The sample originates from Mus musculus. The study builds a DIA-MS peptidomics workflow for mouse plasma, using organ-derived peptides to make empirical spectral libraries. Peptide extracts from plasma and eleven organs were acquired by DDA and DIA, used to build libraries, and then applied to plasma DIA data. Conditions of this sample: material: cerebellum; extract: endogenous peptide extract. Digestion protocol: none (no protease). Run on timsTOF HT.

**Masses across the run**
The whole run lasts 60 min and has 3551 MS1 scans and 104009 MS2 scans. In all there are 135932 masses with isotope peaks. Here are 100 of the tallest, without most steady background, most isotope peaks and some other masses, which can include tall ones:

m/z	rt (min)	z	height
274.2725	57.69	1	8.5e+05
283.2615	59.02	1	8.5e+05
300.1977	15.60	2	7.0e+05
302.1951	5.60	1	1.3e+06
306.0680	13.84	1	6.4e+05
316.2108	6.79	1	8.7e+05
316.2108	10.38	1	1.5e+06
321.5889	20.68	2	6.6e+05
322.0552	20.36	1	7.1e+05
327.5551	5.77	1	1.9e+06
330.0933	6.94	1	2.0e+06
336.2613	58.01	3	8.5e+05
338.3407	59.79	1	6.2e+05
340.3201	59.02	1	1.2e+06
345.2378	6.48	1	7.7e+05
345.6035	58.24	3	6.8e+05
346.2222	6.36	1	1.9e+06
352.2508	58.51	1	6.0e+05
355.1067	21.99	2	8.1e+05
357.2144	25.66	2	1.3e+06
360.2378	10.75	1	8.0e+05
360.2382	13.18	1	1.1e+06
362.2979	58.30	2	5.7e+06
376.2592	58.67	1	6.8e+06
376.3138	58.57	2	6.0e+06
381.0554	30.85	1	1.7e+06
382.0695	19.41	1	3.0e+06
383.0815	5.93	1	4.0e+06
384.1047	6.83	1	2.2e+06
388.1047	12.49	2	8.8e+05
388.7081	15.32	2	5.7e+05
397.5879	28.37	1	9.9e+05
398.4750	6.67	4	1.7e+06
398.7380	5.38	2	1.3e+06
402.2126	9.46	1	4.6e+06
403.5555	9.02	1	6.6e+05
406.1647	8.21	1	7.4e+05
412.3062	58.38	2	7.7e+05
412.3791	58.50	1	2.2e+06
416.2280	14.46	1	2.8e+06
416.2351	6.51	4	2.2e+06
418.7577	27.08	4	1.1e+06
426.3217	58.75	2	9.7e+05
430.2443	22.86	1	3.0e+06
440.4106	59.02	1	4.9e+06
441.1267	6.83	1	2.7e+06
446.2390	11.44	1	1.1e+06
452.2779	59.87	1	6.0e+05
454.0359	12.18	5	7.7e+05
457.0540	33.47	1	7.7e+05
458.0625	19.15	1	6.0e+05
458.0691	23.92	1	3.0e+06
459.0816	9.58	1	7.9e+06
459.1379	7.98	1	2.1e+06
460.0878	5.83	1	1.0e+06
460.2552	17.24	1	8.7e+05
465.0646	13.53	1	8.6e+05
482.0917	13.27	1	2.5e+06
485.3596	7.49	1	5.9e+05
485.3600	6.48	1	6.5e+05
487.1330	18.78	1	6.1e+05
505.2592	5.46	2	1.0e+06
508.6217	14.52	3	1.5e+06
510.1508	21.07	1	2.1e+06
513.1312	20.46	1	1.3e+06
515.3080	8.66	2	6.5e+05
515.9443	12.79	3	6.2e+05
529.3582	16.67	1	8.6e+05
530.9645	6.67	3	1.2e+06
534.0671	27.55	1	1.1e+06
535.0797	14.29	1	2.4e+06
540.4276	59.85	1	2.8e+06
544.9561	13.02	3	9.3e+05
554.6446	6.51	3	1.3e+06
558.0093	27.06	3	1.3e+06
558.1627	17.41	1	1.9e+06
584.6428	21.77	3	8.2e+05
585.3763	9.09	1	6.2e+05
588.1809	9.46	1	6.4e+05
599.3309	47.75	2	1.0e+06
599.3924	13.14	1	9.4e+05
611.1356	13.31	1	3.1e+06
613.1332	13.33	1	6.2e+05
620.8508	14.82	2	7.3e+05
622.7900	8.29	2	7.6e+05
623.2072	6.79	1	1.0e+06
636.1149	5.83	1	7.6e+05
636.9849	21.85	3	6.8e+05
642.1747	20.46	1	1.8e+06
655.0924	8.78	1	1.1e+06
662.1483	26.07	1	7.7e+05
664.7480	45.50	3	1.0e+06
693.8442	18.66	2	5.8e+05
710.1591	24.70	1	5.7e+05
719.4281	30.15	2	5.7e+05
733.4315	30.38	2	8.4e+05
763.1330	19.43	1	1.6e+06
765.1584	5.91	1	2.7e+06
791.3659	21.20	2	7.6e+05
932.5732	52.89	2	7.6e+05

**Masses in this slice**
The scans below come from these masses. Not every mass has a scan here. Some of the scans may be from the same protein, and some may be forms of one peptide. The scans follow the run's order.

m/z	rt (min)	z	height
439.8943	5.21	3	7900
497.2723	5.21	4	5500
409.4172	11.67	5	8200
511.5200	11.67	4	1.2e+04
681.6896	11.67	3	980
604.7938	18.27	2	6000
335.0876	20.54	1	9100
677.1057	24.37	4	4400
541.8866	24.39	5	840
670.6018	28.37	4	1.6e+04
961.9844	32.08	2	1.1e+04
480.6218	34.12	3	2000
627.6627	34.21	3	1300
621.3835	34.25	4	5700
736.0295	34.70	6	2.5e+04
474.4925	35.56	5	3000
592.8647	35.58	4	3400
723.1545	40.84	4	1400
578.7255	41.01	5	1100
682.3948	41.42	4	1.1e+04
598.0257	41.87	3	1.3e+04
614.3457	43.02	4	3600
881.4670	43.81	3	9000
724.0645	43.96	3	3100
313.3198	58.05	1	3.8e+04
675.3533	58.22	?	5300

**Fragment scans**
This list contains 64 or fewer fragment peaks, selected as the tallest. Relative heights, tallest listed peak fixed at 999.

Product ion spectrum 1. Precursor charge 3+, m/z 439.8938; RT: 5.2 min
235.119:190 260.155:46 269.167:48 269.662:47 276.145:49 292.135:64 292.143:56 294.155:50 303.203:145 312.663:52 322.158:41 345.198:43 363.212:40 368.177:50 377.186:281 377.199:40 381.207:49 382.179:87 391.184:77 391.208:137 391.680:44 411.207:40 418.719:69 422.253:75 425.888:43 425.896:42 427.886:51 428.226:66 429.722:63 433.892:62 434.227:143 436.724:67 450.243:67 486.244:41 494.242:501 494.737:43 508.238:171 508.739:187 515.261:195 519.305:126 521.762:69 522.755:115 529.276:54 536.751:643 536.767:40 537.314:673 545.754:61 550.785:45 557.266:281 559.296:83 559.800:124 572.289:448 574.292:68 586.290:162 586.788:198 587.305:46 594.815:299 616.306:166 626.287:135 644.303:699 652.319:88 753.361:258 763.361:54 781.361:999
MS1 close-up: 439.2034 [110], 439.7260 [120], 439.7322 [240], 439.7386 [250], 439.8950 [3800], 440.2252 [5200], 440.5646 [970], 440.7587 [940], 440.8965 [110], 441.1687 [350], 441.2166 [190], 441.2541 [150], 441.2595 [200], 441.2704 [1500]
Rank 1: (ac)-SAARESHPHGVK
Est. probability: 99%
Matched peaks: 303.20 is y3 +GVK | 537.31 is y5 +PH | 381.21 is y7^2 +SH | 559.30 is y10^2 +ARE | 594.82 is y11^2 +A | 428.23 is b4 | 557.27 is b5 +E | 644.30 is b6 +S | 781.36 is b7 +H | 391.18 is b7^2 | 508.24 is b9^2 +PH | 536.75 is b10^2 +G | 586.29 is b11^2 +V | 422.25 is y4-18 | 436.72 is y8-18^2 | 515.26 is y9-17^2 | 550.79 is y10-17^2 | 626.29 is b6-18 | 382.18 is b7-18^2 | 529.28 is a5 | 616.31 is a6 | 753.36 is a7 | 433.89 is p-18^3 | 235.12 is int HP | 292.14 is int PHG | 294.16 is int HGV | 391.21 is int PHGV | 508.74 is b9^2+i | 586.79 is b11^2+i

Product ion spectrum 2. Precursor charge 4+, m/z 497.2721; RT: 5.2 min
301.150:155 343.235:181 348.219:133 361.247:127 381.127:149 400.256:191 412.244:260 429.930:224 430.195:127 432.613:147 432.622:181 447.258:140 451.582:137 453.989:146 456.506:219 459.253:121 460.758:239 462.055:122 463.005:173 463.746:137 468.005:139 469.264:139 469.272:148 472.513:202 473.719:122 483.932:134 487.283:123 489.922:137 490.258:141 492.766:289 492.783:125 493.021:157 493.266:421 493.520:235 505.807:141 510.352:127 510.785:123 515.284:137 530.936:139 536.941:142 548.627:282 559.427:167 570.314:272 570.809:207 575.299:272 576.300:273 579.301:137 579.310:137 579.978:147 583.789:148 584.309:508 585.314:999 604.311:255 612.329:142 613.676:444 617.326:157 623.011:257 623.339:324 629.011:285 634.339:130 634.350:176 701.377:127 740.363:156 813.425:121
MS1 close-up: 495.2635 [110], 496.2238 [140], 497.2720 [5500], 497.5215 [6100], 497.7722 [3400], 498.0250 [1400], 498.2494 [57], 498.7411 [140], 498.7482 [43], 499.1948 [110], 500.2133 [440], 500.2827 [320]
Rank 1: PKRKSPENTEGKDGTKLT
Est. probability: 99%
Matched peaks: 361.25 is y3 +KLT | 634.34 is y6 +DGT | 510.35 is b4 | 412.24 is b7^2 +SPE | 469.26 is b8^2 +N | 584.31 is b10^2 +TE | 451.58 is b12^3 +GK | 489.92 is b13^3 +D | 813.43 is b15^2 +GT | 585.31 is b16^3 +K | 623.01 is b17^3 +L | 343.24 is y3-18 | 617.33 is y6-17 | 460.76 is b8-17^2 | 510.79 is b9-18^2 | 575.30 is b10-18^2 | 604.31 is b11-17^2 | 492.77 is p-18^4 | 493.02 is p-17^4 | 301.15 is int GKD | 400.26 is int GTKL | 430.20 is int EGKD | 490.26 is b13^3+i

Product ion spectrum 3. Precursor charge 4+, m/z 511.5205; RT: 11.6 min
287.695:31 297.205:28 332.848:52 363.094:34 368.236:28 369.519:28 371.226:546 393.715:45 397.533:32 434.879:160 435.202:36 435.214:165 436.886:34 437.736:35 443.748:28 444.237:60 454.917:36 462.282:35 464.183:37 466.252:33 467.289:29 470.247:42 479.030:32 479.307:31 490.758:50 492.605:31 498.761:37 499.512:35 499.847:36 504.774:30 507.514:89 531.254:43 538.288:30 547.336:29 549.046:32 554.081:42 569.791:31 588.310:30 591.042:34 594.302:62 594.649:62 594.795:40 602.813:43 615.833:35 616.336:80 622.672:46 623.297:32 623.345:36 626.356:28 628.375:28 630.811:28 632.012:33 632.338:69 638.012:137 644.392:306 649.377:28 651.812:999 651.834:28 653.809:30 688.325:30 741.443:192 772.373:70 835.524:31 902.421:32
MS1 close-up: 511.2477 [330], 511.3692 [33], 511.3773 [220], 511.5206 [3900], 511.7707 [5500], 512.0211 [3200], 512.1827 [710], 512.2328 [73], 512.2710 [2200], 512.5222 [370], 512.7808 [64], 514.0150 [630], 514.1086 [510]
Rank 1: SSRAEVRTHYDPPRKLM
Est. probability: 99%
Matched peaks: 547.34 is y4 | 644.39 is y5 +P | 741.44 is y6 +P | 371.23 is y6^2 | 531.25 is b5 | 393.72 is b7^2 +VR | 444.24 is b8^2 +T | 594.30 is b10^2 +HY | 651.81 is b11^2 +D | 434.88 is b11^3 | 632.01 is b16^3 | 569.79 is y9-18^2 | 479.31 is int PPRK | 435.21 is b11^3+i

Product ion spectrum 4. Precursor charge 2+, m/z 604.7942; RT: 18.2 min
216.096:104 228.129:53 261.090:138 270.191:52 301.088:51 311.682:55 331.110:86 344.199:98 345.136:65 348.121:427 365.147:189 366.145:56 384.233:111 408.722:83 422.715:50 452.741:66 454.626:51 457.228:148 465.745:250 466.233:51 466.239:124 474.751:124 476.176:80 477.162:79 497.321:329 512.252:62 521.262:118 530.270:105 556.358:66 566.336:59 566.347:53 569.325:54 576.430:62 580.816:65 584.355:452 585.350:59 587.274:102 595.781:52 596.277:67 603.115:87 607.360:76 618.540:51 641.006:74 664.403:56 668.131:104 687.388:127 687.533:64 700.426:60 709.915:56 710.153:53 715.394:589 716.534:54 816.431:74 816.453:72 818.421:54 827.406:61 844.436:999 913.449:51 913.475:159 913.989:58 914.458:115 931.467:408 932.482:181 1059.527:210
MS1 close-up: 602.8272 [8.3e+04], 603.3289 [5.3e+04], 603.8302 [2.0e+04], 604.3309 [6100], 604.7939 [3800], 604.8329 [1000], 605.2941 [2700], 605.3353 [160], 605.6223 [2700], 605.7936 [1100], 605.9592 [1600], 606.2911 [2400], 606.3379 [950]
Rank 1: LNRISMESQM
Est. probability: 99%
Matched peaks: 365.15 is y3 +SQM | 384.23 is b3 +LNR | 497.32 is b4 +I | 584.36 is b5 +S | 715.39 is b6 +M | 844.44 is b7 +E | 422.72 is b7^2 | 931.47 is b8 +S | 466.24 is b8^2 | 1059.53 is b9 +Q | 530.27 is b9^2 | 261.09 is y2-17 | 348.12 is y3-17 | 476.18 is y4-18 | 477.16 is y4-17 | 566.34 is b5-18 | 827.41 is b7-17 | 913.45 is b8-18 | 914.46 is b8-17 | 457.23 is b8-18^2 | 521.26 is b9-18^2 | 556.36 is a5 | 595.78 is p-18^2 | 596.28 is p-17^2 | 270.19 is int RI

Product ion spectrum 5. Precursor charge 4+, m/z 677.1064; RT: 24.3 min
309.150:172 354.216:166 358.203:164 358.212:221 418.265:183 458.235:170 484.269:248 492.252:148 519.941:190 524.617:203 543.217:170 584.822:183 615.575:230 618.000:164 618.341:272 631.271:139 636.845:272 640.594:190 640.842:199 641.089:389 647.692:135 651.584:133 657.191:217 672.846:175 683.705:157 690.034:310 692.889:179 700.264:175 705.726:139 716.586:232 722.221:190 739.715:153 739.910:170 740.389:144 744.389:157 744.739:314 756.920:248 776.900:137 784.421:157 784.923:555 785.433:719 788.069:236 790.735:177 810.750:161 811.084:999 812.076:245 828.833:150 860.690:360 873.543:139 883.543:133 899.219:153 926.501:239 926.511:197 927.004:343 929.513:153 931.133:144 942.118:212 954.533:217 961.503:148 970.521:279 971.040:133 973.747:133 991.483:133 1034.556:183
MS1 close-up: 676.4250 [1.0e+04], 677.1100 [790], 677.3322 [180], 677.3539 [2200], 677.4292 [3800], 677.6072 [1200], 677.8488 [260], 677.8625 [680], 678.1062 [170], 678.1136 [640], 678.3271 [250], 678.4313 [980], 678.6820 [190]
Rank 1: FKAEYQSPSVGQSKGYFLFRPRN-(amid)
Est. probability: 60%
Alternatives: anything else, probability 40%
Matched peaks: 584.82 is y9^2 | 784.92 is y13^2 | 926.50 is y16^2 +PSV | 618.00 is y16^3 | 810.75 is y21^3 | 961.50 is y17-17^2 | 458.24 is b4-18 | 672.85 is p-17^4 | 927.00 is y16^2+i

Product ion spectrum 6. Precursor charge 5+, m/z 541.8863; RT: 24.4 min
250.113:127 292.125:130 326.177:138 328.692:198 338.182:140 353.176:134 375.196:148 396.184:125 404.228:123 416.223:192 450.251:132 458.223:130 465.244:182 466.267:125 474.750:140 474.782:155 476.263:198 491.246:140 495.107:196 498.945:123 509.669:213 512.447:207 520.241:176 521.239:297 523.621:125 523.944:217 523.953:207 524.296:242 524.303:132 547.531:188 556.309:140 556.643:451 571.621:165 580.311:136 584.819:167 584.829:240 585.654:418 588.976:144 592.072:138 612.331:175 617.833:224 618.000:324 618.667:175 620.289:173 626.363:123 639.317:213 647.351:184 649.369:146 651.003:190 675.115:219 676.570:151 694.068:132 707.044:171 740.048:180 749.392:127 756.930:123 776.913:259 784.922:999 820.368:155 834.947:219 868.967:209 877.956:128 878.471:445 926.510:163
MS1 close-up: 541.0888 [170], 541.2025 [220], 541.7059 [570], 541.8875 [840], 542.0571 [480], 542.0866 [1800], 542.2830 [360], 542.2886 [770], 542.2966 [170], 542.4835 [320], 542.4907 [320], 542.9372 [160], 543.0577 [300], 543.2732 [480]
Rank 1: FKAEYQSPSVGQSKGYFLFRPRN-(amid)
Est. probability: 90%
Matched peaks: 474.78 is y7^2 | 556.31 is y8^2 +Y | 584.82 is y9^2 +G | 784.92 is y13^2 | 523.62 is y13^3 | 556.64 is y14^3 +V | 585.65 is y15^3 +S | 926.51 is y16^2 +P | 618.00 is y16^3 | 639.32 is b5 | 524.30 is y4-17 | 466.27 is y7-17^2 | 868.97 is y15-18^2 | 523.95 is y13^3+i

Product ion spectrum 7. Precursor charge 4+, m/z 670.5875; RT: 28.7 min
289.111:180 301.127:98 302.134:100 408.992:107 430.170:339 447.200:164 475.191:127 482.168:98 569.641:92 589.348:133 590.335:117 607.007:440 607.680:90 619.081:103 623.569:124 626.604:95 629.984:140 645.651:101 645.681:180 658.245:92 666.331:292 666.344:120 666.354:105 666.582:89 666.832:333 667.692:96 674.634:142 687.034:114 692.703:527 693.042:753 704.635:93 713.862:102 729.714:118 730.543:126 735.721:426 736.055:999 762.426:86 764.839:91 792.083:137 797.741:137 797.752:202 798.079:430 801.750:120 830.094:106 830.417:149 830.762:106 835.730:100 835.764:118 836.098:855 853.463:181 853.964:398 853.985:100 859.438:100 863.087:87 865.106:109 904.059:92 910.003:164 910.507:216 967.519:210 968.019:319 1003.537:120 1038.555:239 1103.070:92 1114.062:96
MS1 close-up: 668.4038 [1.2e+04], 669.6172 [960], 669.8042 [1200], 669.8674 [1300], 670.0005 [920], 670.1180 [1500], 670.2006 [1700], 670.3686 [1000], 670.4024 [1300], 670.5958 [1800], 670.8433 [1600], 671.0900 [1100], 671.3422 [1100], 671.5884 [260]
Rank 1: SSNWEAADLGNEERKQKFLRLMG
Est. probability: 90%
Matched peaks: 589.35 is y5 | 853.46 is y14^2 | 910.00 is y15^2 +L | 607.01 is y15^3 | 967.52 is y16^2 +D | 1038.56 is y18^2 +AA | 692.70 is y18^3 | 1103.07 is y19^2 +E | 735.72 is y19^3 | 797.74 is y20^3 +W | 835.76 is y21^3 +N | 289.11 is b3 +SSN | 475.19 is b4 +W | 658.25 is b6-17 | 447.20 is a4 | 666.33 is p-17^4 | 430.17 is int NWE | 666.58 is p-17^4+i | 693.04 is y18^3+i | 736.06 is y19^3+i | 910.51 is y15^2+i | 968.02 is y16^2+i

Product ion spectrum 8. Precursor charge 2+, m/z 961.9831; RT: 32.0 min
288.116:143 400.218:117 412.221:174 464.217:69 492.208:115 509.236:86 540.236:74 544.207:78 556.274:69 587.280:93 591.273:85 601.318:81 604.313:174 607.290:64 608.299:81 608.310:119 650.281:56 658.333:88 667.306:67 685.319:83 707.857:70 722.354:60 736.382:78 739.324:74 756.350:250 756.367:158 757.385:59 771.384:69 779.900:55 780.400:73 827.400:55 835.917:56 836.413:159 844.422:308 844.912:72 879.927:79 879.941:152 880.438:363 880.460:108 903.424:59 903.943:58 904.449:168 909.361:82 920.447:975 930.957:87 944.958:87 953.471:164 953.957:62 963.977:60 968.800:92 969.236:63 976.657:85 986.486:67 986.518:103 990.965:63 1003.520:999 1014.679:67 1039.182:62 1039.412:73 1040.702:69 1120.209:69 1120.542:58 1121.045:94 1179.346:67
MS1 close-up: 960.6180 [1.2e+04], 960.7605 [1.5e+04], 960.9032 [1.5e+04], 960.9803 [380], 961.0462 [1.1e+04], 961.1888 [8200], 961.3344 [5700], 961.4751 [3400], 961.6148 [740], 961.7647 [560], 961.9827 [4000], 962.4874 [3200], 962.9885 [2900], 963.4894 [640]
Rank 1: SGGVVKDNFVPTNVGSEAF-(amid)
Est. probability: 99%
Matched peaks: 509.24 is y5 | 608.30 is y6 +V | 722.35 is y7 +N | 920.45 is y9 +PT | 400.22 is b5 | 757.39 is b8 +KDN | 904.45 is b9 +F | 1003.52 is b10 +V | 601.32 is b12^2 +PT | 658.33 is b13^2 +N | 707.86 is b14^2 +V | 736.38 is b15^2 +G | 779.90 is b16^2 +S | 844.42 is b17^2 +E | 879.94 is b18^2 +A | 903.42 is y9-17 | 986.49 is b10-17 | 771.38 is b16-17^2 | 835.92 is b17-17^2 | 953.47 is p-17^2 | 412.22 is int VPTN | 556.27 is int PTNVGS | 780.40 is b16^2+i

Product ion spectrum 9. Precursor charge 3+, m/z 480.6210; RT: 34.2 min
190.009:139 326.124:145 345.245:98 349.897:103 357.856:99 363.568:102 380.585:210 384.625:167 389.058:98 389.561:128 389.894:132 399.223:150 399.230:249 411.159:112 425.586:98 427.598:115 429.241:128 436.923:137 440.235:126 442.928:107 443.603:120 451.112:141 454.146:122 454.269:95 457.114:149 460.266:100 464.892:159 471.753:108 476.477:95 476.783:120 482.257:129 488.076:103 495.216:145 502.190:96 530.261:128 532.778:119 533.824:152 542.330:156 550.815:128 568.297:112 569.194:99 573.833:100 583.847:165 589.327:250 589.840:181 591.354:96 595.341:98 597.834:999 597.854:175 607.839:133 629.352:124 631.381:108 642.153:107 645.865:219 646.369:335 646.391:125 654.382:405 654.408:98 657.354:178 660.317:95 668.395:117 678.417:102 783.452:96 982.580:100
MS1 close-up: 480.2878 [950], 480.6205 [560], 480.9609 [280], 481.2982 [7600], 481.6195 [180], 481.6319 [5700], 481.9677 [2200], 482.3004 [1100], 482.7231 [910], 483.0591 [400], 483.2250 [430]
Rank 1: none found

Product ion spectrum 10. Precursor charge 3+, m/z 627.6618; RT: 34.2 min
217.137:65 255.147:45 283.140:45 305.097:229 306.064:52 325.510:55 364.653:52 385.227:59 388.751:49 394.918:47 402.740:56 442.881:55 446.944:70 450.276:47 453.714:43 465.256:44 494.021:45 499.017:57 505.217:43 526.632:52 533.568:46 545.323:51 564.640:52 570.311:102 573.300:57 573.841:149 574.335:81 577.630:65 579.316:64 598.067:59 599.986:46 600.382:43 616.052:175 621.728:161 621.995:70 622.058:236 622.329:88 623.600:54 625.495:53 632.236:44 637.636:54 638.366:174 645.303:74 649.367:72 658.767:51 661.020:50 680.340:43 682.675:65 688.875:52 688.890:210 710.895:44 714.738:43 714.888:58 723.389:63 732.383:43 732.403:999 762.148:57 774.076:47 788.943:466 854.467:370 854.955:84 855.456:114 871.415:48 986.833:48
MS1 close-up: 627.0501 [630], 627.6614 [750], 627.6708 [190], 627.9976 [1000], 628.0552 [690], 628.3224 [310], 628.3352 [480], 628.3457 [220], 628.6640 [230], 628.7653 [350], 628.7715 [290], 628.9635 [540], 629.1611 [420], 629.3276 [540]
Rank 1: (ac)-MMLSTEGREGFVVKVR
Est. probability: 90%
Matched peaks: 545.32 is y9^2 | 573.84 is y10^2 +G | 638.37 is y11^2 +E | 688.89 is y12^2 +T | 732.40 is y13^2 +S | 788.94 is y14^2 +L | 854.47 is y15^2 +M | 305.10 is b2 +(ac)-MM | 505.22 is b4 +LS | 723.39 is y13-18^2 | 622.00 is p-17^3 | 622.33 is p-17^3+i

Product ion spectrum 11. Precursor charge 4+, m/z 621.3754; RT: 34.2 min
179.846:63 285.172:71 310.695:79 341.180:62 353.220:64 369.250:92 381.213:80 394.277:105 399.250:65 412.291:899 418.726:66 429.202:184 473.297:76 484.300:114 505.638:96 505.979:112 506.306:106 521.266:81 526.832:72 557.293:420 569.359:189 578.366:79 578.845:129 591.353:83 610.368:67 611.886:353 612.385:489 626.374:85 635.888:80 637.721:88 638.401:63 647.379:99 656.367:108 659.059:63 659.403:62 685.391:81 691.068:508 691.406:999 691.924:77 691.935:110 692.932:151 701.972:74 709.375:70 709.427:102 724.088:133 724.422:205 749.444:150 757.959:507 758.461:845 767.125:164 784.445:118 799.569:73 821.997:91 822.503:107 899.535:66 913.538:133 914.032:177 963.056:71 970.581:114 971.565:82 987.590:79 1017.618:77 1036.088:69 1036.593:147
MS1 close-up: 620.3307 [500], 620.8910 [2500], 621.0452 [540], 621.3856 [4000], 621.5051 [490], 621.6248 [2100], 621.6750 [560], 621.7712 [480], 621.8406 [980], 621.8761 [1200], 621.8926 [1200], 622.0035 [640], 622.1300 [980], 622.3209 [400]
Rank 1: ALKVPTTEKPTVTVNFRKLLLN
Est. probability: 90%
Matched peaks: 1017.62 is y8 | 709.43 is y12^2 | 757.96 is y13^2 +P | 505.64 is y13^3 | 822.00 is y14^2 +K | 591.35 is y15^3 +E | 1036.09 is y18^2 +PTT | 691.07 is y18^3 | 724.09 is y19^3 +V | 412.29 is b4 | 749.44 is y13-17^2 | 394.28 is b4-18 | 724.42 is b14-18^2 | 557.29 is int PTTEK | 691.41 is y18^3+i | 758.46 is y13^2+i | 822.50 is y14^2+i | 1036.59 is y18^2+i

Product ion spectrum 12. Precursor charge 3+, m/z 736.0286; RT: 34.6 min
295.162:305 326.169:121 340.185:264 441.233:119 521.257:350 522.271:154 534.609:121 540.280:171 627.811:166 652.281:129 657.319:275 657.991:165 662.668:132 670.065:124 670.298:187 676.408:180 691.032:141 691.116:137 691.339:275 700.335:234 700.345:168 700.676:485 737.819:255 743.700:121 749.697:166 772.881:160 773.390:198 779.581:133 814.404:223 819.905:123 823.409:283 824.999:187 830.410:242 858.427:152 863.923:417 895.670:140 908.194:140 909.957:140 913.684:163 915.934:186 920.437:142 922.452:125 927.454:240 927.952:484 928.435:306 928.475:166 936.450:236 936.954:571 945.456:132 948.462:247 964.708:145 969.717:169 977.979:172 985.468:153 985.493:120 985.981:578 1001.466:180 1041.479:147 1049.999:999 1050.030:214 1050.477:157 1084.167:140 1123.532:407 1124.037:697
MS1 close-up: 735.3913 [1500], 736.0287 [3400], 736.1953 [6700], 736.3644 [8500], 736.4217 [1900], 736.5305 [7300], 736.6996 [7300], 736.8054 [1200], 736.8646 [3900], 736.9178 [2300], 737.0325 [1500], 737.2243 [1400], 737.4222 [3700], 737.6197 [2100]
Rank 1: PEIWGKNNSSKDTSLTSGSPT
Est. probability: 25%
Alternatives: anything else, probability 75%
Matched peaks: 691.34 is y14^2 | 340.19 is b3 +PEI | 772.88 is b14^2 | 922.45 is b8-17

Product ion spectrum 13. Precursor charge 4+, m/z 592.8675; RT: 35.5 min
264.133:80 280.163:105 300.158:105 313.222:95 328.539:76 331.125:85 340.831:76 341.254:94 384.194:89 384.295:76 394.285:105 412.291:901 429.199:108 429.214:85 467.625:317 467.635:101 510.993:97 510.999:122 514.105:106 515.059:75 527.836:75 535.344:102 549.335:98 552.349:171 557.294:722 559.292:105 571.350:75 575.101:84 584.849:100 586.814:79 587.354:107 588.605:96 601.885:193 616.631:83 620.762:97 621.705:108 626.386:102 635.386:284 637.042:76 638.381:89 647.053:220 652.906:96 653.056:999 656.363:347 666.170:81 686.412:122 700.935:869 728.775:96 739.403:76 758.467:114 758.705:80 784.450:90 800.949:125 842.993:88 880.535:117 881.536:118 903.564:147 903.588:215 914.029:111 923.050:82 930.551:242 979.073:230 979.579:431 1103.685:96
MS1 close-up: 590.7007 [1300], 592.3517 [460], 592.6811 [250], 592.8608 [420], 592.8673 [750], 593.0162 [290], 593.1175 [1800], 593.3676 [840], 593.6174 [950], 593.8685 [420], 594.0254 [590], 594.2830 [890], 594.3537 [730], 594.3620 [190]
Compared with scan 11, the neutral mass is about 114.03 Da lighter. Recurring here: scan 11's b4. Moved by the same mass, divided by the ion's charge: that scan's y8 to 903.59 (y7 here), y13^2 to 700.94 (y12^2 here), y13^3 to 467.63 (y12^3 here), y18^2 to 979.07 (y17^2 here), y18^3 to 653.06 (y17^3 here).
Rank 1: ALKVPTTEKPTVTVNFRKLLL
Est. probability: 90%
Matched peaks: 903.59 is y7 | 1103.69 is y9 +TV | 552.35 is y9^2 | 601.89 is y10^2 +V | 700.94 is y12^2 +PT | 467.63 is y12^3 | 930.55 is y16^2 | 979.07 is y17^2 +P | 653.06 is y17^3 | 728.78 is y19^3 +KV | 575.10 is y20^4 +L | 313.22 is b3 +ALK | 412.29 is b4 +V | 394.29 is b4-18 | 384.30 is a4 | 588.61 is p-17^4 | 300.16 is int PTT | 341.25 is int LKV | 429.20 is int PTTE | 557.29 is int PTTEK | 979.58 is y17^2+i

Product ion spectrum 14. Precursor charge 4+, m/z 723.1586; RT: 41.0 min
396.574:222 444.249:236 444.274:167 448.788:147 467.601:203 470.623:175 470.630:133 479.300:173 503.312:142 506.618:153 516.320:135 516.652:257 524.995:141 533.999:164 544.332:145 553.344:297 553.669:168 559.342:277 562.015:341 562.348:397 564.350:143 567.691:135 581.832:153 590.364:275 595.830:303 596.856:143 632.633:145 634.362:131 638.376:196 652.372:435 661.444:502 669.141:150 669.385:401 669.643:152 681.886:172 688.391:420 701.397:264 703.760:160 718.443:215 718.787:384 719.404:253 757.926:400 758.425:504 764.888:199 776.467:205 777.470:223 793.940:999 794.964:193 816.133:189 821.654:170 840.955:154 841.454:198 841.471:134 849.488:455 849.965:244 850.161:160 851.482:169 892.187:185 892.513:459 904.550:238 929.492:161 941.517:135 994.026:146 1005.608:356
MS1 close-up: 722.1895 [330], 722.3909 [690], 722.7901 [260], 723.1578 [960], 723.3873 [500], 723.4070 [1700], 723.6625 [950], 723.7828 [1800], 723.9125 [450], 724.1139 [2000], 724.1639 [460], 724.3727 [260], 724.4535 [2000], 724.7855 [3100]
Rank 1: SEKVIRKDYALPNPSWTKDLRLLF
Est. probability: 90%
Matched peaks: 661.44 is y5 | 776.47 is y6 +D | 904.55 is y7 +K | 1005.61 is y8 +T | 503.31 is y8^2 | 688.39 is y11^2 +PSW | 793.94 is y13^2 +PN | 816.13 is y20^3 | 669.14 is y22^4 +KV | 701.40 is y23^4 +E | 444.25 is b4 | 595.83 is b10^2 | 652.37 is b11^2 +L | 467.60 is b12^3 +P | 757.93 is b13^2 +N | 849.97 is b15^2 +PS | 444.27 is y7-17^2 | 841.47 is y14-18^2 | 840.96 is b15-18^2 | 841.45 is b15-17^2 | 758.43 is b13^2+i

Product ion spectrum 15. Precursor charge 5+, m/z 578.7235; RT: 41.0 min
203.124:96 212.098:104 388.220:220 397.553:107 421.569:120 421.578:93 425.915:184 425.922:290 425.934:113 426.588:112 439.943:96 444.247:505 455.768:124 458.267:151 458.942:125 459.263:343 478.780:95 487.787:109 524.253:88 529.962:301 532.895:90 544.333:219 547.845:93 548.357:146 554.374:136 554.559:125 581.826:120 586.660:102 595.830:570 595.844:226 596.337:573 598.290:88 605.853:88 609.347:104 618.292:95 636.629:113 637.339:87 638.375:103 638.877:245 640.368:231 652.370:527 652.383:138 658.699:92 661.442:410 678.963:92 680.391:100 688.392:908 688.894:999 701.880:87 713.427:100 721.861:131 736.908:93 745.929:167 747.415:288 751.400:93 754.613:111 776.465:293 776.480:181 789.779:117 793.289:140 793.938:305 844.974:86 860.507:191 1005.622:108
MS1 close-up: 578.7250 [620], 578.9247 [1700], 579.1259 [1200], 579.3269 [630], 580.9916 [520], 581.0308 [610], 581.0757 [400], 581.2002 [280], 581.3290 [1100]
Same neutral mass as scan 14, at another charge and at about the same time. Shared peaks include scan 14's b4, b10^2, b11^2, y5, y6, y8, y11^2 and y13^2.
Rank 1: SEKVIRKDYALPNPSWTKDLRLLF
Est. probability: 90%
Matched peaks: 548.36 is y4 | 661.44 is y5 +L | 776.47 is y6 +D | 1005.62 is y8 +TK | 596.34 is y9^2 +W | 688.39 is y11^2 +PS | 459.26 is y11^3 | 793.94 is y13^2 +PN | 444.25 is b4 | 713.43 is b6 +IR | 478.78 is b8^2 +KD | 595.83 is b10^2 +YA | 397.55 is b10^3 | 652.37 is b11^2 +L | 736.91 is y12-17^2 | 688.89 is y11^2+i

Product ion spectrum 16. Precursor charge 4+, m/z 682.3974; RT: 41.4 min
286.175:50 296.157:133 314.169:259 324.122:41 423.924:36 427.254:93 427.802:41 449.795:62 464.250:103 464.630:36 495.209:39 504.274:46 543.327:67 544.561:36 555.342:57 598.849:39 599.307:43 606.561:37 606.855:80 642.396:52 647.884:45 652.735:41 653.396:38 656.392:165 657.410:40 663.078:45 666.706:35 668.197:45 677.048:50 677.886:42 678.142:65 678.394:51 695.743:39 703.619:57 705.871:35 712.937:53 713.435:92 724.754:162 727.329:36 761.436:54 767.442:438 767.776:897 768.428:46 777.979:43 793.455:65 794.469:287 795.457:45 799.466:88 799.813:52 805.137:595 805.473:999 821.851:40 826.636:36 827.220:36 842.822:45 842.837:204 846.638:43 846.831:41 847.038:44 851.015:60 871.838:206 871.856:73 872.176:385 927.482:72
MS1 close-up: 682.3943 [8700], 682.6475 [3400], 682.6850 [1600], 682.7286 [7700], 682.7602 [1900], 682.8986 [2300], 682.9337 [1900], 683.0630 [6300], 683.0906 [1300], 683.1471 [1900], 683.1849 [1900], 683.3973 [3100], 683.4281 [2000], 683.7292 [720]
Rank 1: (ac)-ASLLQSERVLYLVQGEKKVRAPLS
Est. probability: 99%
Matched peaks: 543.33 is y5 | 642.40 is y6 +V | 449.80 is y8^2 +KK | 606.86 is y11^2 +QGE | 656.39 is y12^2 +V | 712.94 is y13^2 +L | 794.47 is y14^2 +Y | 851.02 is y15^2 +L | 652.74 is y17^3 +RV | 695.74 is y18^3 +E | 724.75 is y19^3 +S | 767.44 is y20^3 +Q | 805.14 is y21^3 +L | 842.84 is y22^3 +L | 871.84 is y23^3 +S | 314.17 is b3 +(ac)-ASL | 427.25 is b4 +L | 927.48 is b8 | 464.25 is b8^2 | 647.88 is y12-17^2 | 296.16 is b3-18 | 286.18 is a3 | 677.89 is p-18^4 | 678.14 is p-17^4 | 678.39 is p-17^4+i | 713.44 is y13^2+i | 767.78 is y20^3+i | 805.47 is y21^3+i | 872.18 is y23^3+i

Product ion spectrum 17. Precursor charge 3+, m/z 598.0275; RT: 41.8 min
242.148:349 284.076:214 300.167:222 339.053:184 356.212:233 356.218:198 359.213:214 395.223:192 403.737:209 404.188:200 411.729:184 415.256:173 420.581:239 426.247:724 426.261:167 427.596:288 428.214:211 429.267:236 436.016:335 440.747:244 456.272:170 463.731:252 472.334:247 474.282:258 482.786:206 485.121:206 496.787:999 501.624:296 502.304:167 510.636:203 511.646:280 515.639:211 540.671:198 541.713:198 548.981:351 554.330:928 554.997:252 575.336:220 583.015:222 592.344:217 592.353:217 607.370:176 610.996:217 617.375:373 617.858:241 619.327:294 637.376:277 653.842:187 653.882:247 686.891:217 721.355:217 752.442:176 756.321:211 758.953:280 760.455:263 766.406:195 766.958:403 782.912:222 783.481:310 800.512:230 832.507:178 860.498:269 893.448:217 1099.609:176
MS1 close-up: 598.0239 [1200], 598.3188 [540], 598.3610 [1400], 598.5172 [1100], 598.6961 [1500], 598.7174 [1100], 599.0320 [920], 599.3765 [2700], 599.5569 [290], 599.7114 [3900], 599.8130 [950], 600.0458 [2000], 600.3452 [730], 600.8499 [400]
Rank 1: IGKRNFYIIKWLQL
Est. probability: 60%
Alternatives: anything else, probability 40%
Matched peaks: 800.51 is y6 | 496.79 is b8^2 | 617.38 is b10^2 +IK | 766.96 is b12^2 +WL | 242.15 is y2-18 | 356.22 is y3-17 | 783.48 is y6-17 | 592.35 is p-17^3

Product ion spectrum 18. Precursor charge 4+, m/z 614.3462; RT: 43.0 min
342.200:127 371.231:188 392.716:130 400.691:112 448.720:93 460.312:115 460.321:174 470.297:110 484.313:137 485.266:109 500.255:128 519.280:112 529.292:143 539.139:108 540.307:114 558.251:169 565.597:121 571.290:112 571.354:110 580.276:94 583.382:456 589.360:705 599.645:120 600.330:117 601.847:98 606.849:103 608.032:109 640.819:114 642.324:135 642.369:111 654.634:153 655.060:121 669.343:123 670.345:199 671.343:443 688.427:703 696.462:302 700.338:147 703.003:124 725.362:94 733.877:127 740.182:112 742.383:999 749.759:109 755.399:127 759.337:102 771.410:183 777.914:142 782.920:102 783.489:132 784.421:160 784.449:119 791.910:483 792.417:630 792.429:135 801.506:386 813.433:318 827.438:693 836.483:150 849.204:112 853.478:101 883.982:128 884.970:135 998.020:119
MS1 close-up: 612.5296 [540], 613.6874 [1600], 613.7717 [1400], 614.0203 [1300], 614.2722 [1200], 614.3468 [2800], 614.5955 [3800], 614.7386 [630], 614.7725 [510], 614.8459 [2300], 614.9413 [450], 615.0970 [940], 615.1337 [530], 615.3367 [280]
Rank 1: GKDQELLEAARTGNVALVEKLLS
Est. probability: 90%
Matched peaks: 460.31 is y4 | 589.36 is y5 +E | 688.43 is y6 +V | 801.51 is y7 +L | 558.25 is b5 | 671.34 is b6 +L | 784.42 is b7 +L | 392.72 is b7^2 | 742.38 is b14^2 | 791.91 is b15^2 +V | 827.44 is b16^2 +A | 883.98 is b17^2 +L | 998.02 is b19^2 +VE | 571.35 is y5-18 | 783.49 is y7-18 | 448.72 is b8-17^2 | 733.88 is b14-17^2 | 782.92 is b15-18^2 | 371.23 is int EKL | 470.30 is int LVEK | 484.31 is int EKLL | 485.27 is int ELLE | 792.42 is b15^2+i

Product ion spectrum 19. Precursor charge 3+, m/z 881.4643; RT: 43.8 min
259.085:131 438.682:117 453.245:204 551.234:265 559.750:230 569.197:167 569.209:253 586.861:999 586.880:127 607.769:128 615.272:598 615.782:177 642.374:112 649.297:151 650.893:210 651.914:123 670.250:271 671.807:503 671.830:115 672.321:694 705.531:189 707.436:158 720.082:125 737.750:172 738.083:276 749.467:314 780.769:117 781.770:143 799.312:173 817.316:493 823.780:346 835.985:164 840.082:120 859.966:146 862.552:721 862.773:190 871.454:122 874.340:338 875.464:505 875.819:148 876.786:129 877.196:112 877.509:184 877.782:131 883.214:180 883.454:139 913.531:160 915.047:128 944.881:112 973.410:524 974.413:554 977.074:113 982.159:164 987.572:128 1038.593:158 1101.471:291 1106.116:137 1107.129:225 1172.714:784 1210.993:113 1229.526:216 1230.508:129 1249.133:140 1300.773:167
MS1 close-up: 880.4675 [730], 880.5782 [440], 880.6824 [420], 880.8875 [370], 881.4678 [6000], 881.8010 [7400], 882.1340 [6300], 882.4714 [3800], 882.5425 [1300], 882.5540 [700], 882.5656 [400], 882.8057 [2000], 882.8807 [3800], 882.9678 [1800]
Rank 1: (ac)-MEEHTFGVQQIQPNVISVRLFK
Est. probability: 99%
Matched peaks: 749.47 is y6 | 862.55 is y7 +I | 1172.71 is y10 +PNV | 586.86 is y10^2 | 1300.77 is y11 +Q | 650.89 is y11^2 | 707.44 is y12^2 +I | 913.53 is y16^2 | 1106.12 is y19^2 +HTF | 737.75 is y19^3 | 780.77 is y20^3 +E | 823.78 is y21^3 +E | 569.20 is b4 | 670.25 is b5 +T | 817.32 is b6 +F | 874.34 is b7 +G | 973.41 is b8 +V | 1101.47 is b9 +Q | 551.23 is b9^2 | 1229.53 is b10 +Q | 615.27 is b10^2 | 671.81 is b11^2 +I | 642.37 is y11-17^2 | 799.31 is b6-18 | 875.46 is p-18^3 | 453.25 is int IQPN | 738.08 is y19^3+i | 974.41 is b8+i

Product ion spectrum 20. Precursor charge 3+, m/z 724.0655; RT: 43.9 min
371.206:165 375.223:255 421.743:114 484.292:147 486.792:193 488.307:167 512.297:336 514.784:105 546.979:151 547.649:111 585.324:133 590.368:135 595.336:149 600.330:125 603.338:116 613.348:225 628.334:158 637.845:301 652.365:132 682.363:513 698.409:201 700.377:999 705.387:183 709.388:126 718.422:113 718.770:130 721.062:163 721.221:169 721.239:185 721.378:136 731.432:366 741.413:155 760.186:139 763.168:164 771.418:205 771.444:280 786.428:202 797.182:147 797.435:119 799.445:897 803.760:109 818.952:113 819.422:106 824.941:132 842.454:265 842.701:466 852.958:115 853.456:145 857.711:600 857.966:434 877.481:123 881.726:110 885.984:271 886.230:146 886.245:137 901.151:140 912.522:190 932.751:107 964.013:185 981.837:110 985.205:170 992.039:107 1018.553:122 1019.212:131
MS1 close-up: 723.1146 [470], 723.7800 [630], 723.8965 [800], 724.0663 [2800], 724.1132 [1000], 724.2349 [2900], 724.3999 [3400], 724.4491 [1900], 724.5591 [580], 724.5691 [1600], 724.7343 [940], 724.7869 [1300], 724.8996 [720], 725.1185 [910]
Rank 1: AASRVQSAAPARPGPAPHVYPA-(amid)
Est. probability: 90%
Matched peaks: 585.32 is y5 | 682.36 is y6 +P | 613.35 is b6 | 700.38 is b7 +S | 771.42 is b8 +A | 842.45 is b9 +A | 709.39 is b15^2 | 595.34 is b6-18 | 852.96 is b18-18^2 | 853.46 is b18-17^2

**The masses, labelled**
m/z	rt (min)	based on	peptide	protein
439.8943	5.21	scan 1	(ac)-SAARESHPHGVK	Smap
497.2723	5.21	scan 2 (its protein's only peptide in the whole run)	PKRKSPENTEGKDGTKLT	Hmgn3 (rests on one peptide)
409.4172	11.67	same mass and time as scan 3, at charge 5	SSRAEVRTHYDPPRKLM	Hnrnph2 (or a close relative)
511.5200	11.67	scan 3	SSRAEVRTHYDPPRKLM	Hnrnph2 (or a close relative)
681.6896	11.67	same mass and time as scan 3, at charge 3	SSRAEVRTHYDPPRKLM	Hnrnph2 (or a close relative)
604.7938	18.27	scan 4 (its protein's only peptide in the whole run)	LNRISMESQM	Kcnj16 (rests on one peptide)
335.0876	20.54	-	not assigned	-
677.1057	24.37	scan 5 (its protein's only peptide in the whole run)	FKAEYQSPSVGQSKGYFLFRPRN-(amid) (uncertain)	Nmu, if the peptide is right (rests on one peptide)
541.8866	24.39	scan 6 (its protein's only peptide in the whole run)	FKAEYQSPSVGQSKGYFLFRPRN-(amid)	Nmu (rests on one peptide)
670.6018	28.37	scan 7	SSNWEAADLGNEERKQKFLRLMG	Smap
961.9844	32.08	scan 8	SGGVVKDNFVPTNVGSEAF-(amid)	Calca
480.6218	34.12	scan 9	not assigned	-
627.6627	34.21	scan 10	(ac)-MMLSTEGREGFVVKVR	Hnrnph2
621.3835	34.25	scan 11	ALKVPTTEKPTVTVNFRKLLLN	Eif4g1
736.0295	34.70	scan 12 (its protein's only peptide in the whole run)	PEIWGKNNSSKDTSLTSGSPT (only a guess)	Prune2, if the peptide is right (rests on one peptide)
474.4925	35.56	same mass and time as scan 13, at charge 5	ALKVPTTEKPTVTVNFRKLLL	Eif4g1
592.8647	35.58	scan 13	ALKVPTTEKPTVTVNFRKLLL	Eif4g1
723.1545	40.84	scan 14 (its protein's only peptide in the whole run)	SEKVIRKDYALPNPSWTKDLRLLF	Them4 (rests on one peptide)
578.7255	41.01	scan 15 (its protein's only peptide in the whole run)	SEKVIRKDYALPNPSWTKDLRLLF	Them4 (rests on one peptide)
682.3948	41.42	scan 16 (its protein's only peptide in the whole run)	(ac)-ASLLQSERVLYLVQGEKKVRAPLS	Dctn4 (rests on one peptide)
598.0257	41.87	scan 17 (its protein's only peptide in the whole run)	IGKRNFYIIKWLQL (uncertain)	Yars2, if the peptide is right (rests on one peptide)
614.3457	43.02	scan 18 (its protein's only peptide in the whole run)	GKDQELLEAARTGNVALVEKLLS	Anks1b (rests on one peptide)
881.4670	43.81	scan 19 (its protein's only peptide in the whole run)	(ac)-MEEHTFGVQQIQPNVISVRLFK	Nos1 (rests on one peptide)
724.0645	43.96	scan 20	AASRVQSAAPARPGPAPHVYPA-(amid)	Eif4g1
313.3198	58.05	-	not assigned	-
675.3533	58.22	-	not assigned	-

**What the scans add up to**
- Scans 1 and 7: 2 peptides of Small acidic protein (Smap, Q9R0P4). These scans cover residues 2-13 and 24-46 of its 181 residues.
- Scans 3 and 10: 2 peptides of Heterogeneous nuclear ribonucleoprotein H2 (Hnrnph2, P70333). These scans cover residues 1-16 and 186-202 of its 449 residues. 1 of the peptides could also come from a close relative.
- Scans 11, 13 and 20: 3 peptides of Eukaryotic translation initiation factor 4 gamma 1 (Eif4g1, Q6NZJ6). These scans cover residues 69-90 and 828-849 of its 1600 residues.